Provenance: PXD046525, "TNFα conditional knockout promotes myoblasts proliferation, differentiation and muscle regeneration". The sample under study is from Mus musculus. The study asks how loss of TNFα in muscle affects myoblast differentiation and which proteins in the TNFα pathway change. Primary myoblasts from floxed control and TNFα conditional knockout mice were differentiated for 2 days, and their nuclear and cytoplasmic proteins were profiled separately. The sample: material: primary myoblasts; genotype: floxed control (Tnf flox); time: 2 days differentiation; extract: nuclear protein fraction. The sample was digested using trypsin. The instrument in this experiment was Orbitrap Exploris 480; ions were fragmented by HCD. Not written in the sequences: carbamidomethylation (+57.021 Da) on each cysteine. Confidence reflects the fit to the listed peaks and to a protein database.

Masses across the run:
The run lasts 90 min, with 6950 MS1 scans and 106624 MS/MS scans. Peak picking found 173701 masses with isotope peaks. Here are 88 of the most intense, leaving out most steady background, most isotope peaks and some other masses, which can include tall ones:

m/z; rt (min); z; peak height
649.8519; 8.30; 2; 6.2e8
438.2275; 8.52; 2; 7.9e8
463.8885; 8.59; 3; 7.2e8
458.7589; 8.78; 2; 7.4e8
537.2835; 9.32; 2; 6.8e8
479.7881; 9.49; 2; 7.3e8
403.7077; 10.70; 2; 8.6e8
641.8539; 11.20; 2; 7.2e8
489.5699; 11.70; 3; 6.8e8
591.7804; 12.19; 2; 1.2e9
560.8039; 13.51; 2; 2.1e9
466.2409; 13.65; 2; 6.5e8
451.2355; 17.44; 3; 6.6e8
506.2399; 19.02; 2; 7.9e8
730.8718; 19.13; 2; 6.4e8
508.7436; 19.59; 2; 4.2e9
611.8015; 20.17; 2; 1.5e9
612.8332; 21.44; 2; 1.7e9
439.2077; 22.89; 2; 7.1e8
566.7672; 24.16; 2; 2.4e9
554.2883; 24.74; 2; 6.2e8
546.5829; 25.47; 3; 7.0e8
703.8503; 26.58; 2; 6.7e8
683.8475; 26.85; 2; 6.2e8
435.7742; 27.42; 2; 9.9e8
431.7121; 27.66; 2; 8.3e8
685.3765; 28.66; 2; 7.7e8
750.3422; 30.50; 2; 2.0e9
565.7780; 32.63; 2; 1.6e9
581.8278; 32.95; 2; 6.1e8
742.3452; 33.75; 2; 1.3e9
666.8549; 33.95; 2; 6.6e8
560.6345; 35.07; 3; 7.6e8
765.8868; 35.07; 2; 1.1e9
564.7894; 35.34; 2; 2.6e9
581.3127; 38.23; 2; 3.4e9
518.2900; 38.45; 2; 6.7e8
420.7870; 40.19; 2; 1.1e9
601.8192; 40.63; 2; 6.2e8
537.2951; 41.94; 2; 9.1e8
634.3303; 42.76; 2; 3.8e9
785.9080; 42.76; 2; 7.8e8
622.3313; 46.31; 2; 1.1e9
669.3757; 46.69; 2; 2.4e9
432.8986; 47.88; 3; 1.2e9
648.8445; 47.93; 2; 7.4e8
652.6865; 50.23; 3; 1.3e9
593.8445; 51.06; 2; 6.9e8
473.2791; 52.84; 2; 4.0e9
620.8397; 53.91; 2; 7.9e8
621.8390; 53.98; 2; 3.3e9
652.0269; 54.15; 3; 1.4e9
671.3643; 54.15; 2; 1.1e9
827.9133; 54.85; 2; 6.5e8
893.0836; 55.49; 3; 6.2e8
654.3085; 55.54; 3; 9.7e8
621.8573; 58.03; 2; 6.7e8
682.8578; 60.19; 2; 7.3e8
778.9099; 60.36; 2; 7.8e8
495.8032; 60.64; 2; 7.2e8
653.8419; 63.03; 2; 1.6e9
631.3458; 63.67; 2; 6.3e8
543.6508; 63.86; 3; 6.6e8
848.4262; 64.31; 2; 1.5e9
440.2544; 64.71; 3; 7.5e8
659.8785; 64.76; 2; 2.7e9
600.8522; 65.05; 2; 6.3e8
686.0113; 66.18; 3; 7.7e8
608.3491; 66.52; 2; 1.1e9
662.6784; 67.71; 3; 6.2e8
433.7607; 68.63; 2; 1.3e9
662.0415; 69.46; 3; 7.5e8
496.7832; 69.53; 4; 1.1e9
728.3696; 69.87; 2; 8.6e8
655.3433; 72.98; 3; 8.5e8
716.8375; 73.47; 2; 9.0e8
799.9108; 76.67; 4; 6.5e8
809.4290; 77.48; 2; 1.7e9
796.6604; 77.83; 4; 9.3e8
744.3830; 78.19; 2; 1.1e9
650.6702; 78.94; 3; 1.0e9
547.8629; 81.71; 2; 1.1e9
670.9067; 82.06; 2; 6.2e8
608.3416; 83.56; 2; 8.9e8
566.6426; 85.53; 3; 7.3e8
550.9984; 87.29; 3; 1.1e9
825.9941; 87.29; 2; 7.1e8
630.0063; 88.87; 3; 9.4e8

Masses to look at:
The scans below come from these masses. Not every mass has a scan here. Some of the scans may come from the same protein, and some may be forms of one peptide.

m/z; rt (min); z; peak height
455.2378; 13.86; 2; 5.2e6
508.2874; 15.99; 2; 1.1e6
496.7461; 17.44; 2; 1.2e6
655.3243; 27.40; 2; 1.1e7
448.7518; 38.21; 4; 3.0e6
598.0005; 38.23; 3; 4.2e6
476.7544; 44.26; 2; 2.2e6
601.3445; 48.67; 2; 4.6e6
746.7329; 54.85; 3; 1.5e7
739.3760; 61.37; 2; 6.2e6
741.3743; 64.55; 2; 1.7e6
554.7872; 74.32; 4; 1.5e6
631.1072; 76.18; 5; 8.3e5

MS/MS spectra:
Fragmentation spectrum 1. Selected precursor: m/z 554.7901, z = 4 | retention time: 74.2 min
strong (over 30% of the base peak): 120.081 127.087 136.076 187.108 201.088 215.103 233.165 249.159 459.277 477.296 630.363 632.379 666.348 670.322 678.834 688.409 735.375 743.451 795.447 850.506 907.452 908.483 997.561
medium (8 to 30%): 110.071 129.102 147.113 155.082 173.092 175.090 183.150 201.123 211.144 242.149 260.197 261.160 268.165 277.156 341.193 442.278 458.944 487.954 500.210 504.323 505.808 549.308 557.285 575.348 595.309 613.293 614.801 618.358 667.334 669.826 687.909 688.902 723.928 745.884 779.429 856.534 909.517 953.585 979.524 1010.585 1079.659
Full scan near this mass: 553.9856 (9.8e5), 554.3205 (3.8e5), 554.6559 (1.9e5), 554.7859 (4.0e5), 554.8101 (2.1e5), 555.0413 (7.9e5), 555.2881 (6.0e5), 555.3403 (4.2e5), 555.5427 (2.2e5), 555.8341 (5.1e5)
Fragment assignments: 147.113 [y1 +K] | 341.193 [y3 +HG] | 557.285 [y10++] | 614.801 [y11++ +D] | 678.834 [y12++ +Q] | 735.375 [y13++ +L] | 277.156 [b2 +LY] | 129.102 [y1-H2O] | 187.108 [y2-NH3] | 669.826 [y12-H2O++] | 670.322 [y12-NH3++] | 249.159 [a2] | 110.071 [immonium H] | 136.076 [immonium Y]
Leading candidate: LYQQTLLQDGLKDMLDHGK
Reliability: strong, 90%
From: Kelch-like protein 40 (Klhl40, Q9D783)
Probable co-eluting peptide: NQEQLAAELAEFTAK (3+), giving 500.210 [b4] | 595.309 [y5] | 613.293 [b5] | 666.348 [y6] | 779.429 [y7]

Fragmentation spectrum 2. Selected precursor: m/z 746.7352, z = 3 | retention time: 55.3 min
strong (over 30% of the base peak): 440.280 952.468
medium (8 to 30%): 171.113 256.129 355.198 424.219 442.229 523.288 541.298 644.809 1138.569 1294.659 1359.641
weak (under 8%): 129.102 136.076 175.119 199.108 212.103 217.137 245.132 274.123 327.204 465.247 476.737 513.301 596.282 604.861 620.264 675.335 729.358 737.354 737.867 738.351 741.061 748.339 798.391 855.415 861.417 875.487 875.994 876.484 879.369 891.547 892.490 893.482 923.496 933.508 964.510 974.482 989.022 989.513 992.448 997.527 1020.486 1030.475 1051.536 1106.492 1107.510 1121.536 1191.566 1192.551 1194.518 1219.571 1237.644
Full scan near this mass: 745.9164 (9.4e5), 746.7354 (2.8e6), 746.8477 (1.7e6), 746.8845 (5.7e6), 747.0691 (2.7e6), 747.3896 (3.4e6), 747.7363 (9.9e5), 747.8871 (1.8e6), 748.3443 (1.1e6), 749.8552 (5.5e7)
Fragment assignments: 175.119 [y1 +R] | 440.280 [y8++] | 604.861 [y11++ +TLD] | 997.527 [y18++] | 245.132 [b2 +MI] | 1030.475 [b9] | 1359.641 [b12 +TLD] | 923.496 [y17-NH3++] | 989.022 [y18-NH3++] | 217.137 [a2] | 741.061 [p-NH3+++]
Leading candidate: MIMATNRPDTLDPALLRPGR
Reliability: weak, 60%
From: 26S proteasome regulatory subunit 10B (Psmc6, P62334), if the peptide is right
Probable co-eluting peptide: LCLNICVGESGDR (2+), giving 274.123 [b2] | 620.264 [y6] | 879.369 [y8] | 992.448 [y9] | 1106.492 [y10] | 1219.571 [y11]

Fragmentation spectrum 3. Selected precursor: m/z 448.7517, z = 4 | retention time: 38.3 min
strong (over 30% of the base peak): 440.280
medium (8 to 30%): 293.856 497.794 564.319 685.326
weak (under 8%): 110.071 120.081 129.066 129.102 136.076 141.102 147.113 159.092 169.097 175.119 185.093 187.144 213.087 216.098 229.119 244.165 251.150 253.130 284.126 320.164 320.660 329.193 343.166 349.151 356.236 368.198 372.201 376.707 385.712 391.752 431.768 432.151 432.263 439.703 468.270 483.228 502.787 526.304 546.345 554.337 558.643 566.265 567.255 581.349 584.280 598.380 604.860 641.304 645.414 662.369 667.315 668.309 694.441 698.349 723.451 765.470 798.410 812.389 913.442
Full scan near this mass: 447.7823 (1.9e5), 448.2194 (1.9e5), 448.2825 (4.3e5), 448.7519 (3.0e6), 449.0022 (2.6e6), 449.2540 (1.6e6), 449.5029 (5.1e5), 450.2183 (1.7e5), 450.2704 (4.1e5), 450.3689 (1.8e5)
Fragment assignments: 175.119 [y1 +R] | 329.193 [y3 +PG] | 598.380 [y5 +LR] | 356.236 [y6++ +L] | 391.752 [y7++ +A] | 440.280 [y8++ +P] | 293.856 [y8+++] | 497.794 [y9++ +D] | 554.337 [y10++ +L] | 604.860 [y11++ +T] | 662.369 [y12++ +D] | 526.304 [y14+++ +RP] | 564.319 [y15+++ +N] | 216.098 [b2 +TN] | 372.201 [b3 +R] | 584.280 [b5 +PD] | 685.326 [b6 +T] | 343.166 [b6++] | 798.410 [b7 +L] | 913.442 [b8 +D] | 468.270 [y4-NH3] | 581.349 [y5-NH3] | 694.441 [y6-NH3] | 765.470 [y7-NH3] | 431.768 [y8-NH3++] | 566.265 [b5-H2O] | 567.255 [b5-NH3] | 284.126 [b5-NH3++] | 667.315 [b6-H2O] | 668.309 [b6-NH3] | 141.102 [int. PA-CO] | 169.097 [int. PA] | 185.093 [int. PD-CO] | 213.087 [int. PD] | 229.119 [int. LD] | 483.228 [int. NRPD]
Leading candidate: TNRPDTLDPALLRPGR
Reliability: very strong, 99%
From: 26S proteasome regulatory subunit 10B (Psmc6, P62334)

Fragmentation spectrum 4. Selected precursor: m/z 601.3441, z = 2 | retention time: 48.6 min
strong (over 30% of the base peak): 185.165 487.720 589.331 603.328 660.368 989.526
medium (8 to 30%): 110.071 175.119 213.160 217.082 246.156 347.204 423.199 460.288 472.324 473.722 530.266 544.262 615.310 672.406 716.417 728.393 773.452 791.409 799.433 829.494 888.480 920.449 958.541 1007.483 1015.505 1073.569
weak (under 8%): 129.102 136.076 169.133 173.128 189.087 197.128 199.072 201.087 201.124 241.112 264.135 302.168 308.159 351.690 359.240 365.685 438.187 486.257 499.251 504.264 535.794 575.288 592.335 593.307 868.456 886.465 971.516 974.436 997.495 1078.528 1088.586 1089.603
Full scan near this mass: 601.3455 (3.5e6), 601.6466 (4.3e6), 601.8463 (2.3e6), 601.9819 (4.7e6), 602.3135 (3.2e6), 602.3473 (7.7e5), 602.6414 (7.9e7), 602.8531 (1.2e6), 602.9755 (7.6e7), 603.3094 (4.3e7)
Fragment assignments: 175.119 [y1 +R] | 246.156 [y2 +A] | 359.240 [y3 +L] | 472.324 [y4 +I] | 672.406 [y6 +AE] | 773.452 [y7 +T] | 888.480 [y8 +D] | 989.526 [y9 +T] | 1088.586 [y10 +V] | 213.160 [b2 +LV] | 971.516 [y9-H2O] | 486.257 [y9-H2O++] | 535.794 [y10-H2O++] | 185.165 [a2] | 592.335 [p-H2O++]
Leading candidate: LVTDTAEILAR
Reliability: very strong, 99%
From: Zinc fingers and homeoboxes protein 2 (Zhx2, Q8C0C0)

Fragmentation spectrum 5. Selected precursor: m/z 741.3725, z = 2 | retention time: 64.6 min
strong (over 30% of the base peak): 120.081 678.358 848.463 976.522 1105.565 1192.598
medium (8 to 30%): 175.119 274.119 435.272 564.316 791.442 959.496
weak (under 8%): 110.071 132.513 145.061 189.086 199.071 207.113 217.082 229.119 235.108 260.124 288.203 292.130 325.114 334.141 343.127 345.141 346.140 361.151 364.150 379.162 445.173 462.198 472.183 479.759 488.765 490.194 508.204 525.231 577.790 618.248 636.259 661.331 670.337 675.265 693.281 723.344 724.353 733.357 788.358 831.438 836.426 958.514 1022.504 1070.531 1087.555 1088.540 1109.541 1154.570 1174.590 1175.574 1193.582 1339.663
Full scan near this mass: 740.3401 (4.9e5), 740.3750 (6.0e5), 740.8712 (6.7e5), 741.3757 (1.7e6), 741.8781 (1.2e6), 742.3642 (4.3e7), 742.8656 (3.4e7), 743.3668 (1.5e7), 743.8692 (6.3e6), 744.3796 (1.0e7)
Fragment assignments: 175.119 [y1 +R] | 723.344 [y5] | 836.426 [y6 +L] | 1022.504 [y7 +W] | 1109.541 [y8 +S] | 260.124 [b3 +TGT]
Leading candidate: TGTLSWLEQYQR
Reliability: strong, 90%
From: Zinc fingers and homeoboxes protein 2 (Zhx2, Q8C0C0)
Probable co-eluting peptide: GSFSEQGINEFLR (2+), giving 145.061 [b2] | 288.203 [y2] | 292.130 [b3] | 379.162 [b4] | 435.272 [y3] | 508.204 [b5] | 564.316 [y4] | 636.259 [b6] | 678.358 [y5] | 693.281 [b7] | 791.442 [y6] | 848.463 [y7] | 976.522 [y8] | 1105.565 [y9] | 1192.598 [y10] | 1339.663 [y11]

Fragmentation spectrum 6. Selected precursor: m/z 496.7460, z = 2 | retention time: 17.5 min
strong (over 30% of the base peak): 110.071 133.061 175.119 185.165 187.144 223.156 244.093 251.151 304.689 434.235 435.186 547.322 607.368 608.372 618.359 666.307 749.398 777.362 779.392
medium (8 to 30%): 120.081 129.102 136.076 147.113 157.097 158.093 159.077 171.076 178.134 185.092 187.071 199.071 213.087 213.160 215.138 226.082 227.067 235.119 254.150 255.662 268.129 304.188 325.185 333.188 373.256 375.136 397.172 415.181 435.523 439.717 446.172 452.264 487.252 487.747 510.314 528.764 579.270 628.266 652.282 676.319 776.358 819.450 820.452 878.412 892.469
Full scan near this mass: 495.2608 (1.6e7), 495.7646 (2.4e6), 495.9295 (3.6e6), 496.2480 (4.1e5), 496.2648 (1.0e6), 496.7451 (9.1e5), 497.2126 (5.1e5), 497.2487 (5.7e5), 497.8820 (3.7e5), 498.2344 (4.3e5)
Fragment assignments: 175.119 [y1 +R] | 333.188 [y3 +GT] | 434.235 [y4 +T] | 547.322 [y5 +I] | 618.359 [y6 +A] | 749.398 [y7 +M] | 244.093 [b2 +DQ] | 375.136 [b3 +M] | 446.172 [b4 +A] | 158.093 [y1-NH3] | 226.082 [b2-H2O] | 227.067 [b2-NH3]
Leading candidate: DQMAITGTR
Reliability: very strong, 99%
From: Zinc fingers and homeoboxes protein 2 (Zhx2, Q8C0C0)
Probable co-eluting peptide: HLPSTEPDPHVVR (3+), giving 251.151 [b2] | 373.256 [y3] | 510.314 [y4] | 607.368 [y5] | 819.450 [y7]

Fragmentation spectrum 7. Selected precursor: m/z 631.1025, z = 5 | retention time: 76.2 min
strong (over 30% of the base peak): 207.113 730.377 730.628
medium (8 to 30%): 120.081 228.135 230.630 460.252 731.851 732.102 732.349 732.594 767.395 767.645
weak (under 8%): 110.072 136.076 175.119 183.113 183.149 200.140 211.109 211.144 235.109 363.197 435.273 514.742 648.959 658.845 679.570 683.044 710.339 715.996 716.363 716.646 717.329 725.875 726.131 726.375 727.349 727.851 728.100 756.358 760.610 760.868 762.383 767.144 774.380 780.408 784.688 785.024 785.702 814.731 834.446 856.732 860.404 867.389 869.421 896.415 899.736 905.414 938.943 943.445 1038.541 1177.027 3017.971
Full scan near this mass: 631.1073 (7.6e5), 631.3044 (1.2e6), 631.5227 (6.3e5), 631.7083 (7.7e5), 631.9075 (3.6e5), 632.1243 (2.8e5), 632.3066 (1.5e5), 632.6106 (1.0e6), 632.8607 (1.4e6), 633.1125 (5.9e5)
Fragment assignments: 175.119 [y1 +R] | 363.197 [y3 +TS] | 460.252 [y4 +P] | 230.630 [y4++] | 834.446 [y8] | 1038.541 [y10 +GF] | 774.380 [y15++] | 938.943 [y19++] | 905.414 [y26+++] | 228.135 [b2 +IN] | 710.339 [b13++] | 860.404 [b25+++] | 211.109 [b2-NH3] | 762.383 [b7-NH3] | 200.140 [a2] | 110.072 [immonium H] | 120.081 [immonium F]
Leading candidate: INPLFGHLDMHSGGQSGPMHGFGFGLPTSR
Reliability: strong, 90%
From: Branched-chain alpha-ketoacid dehydrogenase kinase (Bckdk, O55028)

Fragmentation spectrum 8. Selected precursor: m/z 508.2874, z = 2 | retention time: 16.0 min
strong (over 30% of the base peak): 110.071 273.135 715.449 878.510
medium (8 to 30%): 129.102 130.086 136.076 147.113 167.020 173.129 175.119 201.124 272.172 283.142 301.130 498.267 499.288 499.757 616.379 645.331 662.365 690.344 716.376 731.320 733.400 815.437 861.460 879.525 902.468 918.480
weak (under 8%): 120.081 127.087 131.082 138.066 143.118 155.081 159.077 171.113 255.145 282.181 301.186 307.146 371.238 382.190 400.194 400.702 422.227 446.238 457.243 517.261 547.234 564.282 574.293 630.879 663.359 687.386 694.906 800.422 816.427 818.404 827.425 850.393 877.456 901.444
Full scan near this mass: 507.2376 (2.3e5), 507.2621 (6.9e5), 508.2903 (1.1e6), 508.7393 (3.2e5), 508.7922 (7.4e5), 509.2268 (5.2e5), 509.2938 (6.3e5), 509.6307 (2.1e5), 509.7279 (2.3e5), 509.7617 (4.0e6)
Fragment assignments: 175.119 [y1 +R] | 616.379 [y5] | 715.449 [y6 +V] | 878.510 [y7 +Y] | 301.130 [b2 +HY] | 382.190 [b3-H2O] | 273.135 [a2] | 499.288 [p-H2O++] | 173.129 [int. VT-CO] | 201.124 [int. VT] | 110.071 [immonium H] | 136.076 [immonium Y]
Leading candidate: HYVTQVIR
Reliability: very strong, 98%
From: Multifunctional protein CAD (Cad, B2RQC6)

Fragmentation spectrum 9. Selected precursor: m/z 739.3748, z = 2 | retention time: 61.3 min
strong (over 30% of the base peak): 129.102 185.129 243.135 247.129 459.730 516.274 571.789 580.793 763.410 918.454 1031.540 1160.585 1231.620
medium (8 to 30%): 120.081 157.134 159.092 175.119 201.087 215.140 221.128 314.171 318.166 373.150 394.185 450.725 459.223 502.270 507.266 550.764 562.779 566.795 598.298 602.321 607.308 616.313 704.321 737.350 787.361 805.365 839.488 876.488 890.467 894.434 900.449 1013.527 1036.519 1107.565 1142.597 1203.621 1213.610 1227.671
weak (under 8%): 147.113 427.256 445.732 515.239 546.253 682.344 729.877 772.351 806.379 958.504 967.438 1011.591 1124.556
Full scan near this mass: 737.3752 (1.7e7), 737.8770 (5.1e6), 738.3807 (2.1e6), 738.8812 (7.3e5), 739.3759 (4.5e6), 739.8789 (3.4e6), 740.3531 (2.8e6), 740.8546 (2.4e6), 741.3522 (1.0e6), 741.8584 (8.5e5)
Fragment assignments: no ion series assigned
Leading candidate: no peptide assigned
Seems to contain ions of: GEWACIPYSQLR (2+), giving 175.119 [y1] | 373.150 [b3] | 763.410 [y6] | 876.488 [y7] | 1036.519 [y8] | 1107.565 [y9]

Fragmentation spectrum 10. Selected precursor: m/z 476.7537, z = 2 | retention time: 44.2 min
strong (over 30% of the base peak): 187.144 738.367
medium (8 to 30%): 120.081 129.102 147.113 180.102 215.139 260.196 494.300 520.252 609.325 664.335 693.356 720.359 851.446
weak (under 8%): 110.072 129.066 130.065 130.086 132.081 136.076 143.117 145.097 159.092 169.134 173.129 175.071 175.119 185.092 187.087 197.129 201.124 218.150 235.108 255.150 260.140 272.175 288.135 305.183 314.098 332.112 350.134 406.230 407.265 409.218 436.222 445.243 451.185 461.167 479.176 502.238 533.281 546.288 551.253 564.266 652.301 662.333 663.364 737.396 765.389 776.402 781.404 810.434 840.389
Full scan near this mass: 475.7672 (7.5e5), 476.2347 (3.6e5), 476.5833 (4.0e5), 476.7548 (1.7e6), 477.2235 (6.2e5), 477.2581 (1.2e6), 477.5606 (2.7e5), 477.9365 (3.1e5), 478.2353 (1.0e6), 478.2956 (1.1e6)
Fragment assignments: 147.113 [y1 +K] | 260.196 [y2 +L] | 407.265 [y3 +F] | 494.300 [y4 +S] | 609.325 [y5 +D] | 738.367 [y6 +E] | 851.446 [y7 +L] | 215.139 [b2 +TL] | 129.102 [y1-H2O] | 130.086 [y1-NH3] | 720.359 [y6-H2O] | 197.129 [b2-H2O] | 187.144 [a2] | 235.108 [int. SF] | 314.098 [int. EDS-H2O] | 332.112 [int. EDS] | 350.134 [int. DSF] | 479.176 [int. EDSF] | 120.081 [immonium F]
Leading candidate: TLEDSFLK
Reliability: very strong, 99%
From: Zinc fingers and homeoboxes protein 2 (Zhx2, Q8C0C0)
Probable co-eluting peptide: REFSPFGSITSAK (3+), giving 218.150 [y2] | 305.183 [y3] | 406.230 [y4] | 520.252 [b4] | 663.364 [y7] | 810.434 [y8]

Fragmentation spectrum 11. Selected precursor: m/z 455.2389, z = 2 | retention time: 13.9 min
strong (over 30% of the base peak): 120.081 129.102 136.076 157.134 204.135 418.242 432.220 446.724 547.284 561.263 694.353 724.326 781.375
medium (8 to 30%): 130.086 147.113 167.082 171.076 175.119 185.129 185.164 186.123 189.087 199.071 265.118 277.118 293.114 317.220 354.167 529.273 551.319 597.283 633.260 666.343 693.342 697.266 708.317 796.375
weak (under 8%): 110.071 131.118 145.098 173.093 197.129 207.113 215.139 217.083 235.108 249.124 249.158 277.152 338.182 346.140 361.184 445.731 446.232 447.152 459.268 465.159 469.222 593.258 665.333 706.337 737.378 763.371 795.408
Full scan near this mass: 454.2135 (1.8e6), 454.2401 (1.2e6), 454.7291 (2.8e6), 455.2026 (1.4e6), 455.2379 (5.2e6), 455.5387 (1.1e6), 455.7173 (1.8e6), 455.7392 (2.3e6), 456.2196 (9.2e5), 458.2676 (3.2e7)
Fragment assignments: 147.113 [y1 +K] | 204.135 [y2 +G] | 317.220 [y3 +L] | 551.319 [y5 +SF] | 666.343 [y6 +D] | 781.375 [y7 +D] | 593.258 [b5] | 706.337 [b6 +L] | 129.102 [y1-H2O] | 130.086 [y1-NH3] | 186.123 [y2-H2O] | 446.232 [p-H2O++] | 446.724 [p-NH3++] | 465.159 [int. DDSF] | 120.081 [immonium F]
Leading candidate: KDDSFLGK
Reliability: very strong, 99%
From: Alpha-parvin (Parva, Q9EPC1)
Probable co-eluting peptide: ALYEAGER (2+), giving 175.119 [y1] | 185.129 [b2] | 361.184 [y3] | 432.220 [y4] | 561.263 [y5] | 724.326 [y6]

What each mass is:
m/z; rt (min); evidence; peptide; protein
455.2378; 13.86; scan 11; KDDSFLGK; Parva
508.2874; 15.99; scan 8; HYVTQVIR; Cad
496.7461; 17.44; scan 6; DQMAITGTR; Zhx2
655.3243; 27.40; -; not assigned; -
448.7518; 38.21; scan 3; TNRPDTLDPALLRPGR; Psmc6
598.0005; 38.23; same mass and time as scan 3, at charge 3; TNRPDTLDPALLRPGR; Psmc6
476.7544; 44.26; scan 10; TLEDSFLK; Zhx2
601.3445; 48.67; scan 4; LVTDTAEILAR; Zhx2
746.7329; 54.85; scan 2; MIMATNRPDTLDPALLRPGR (uncertain); Psmc6, if the peptide is right
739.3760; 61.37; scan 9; not assigned; -
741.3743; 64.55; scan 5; TGTLSWLEQYQR; Zhx2
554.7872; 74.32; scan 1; LYQQTLLQDGLKDMLDHGK; Klhl40
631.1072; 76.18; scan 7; INPLFGHLDMHSGGQSGPMHGFGFGLPTSR; Bckdk

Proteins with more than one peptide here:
- Scans 4, 5, 6 and 10: 4 peptides of Zinc fingers and homeoboxes protein 2 (Zhx2, Q8C0C0). These scans cover residues 218-228, 509-517, 543-550 and 685-696 of its 836 residues.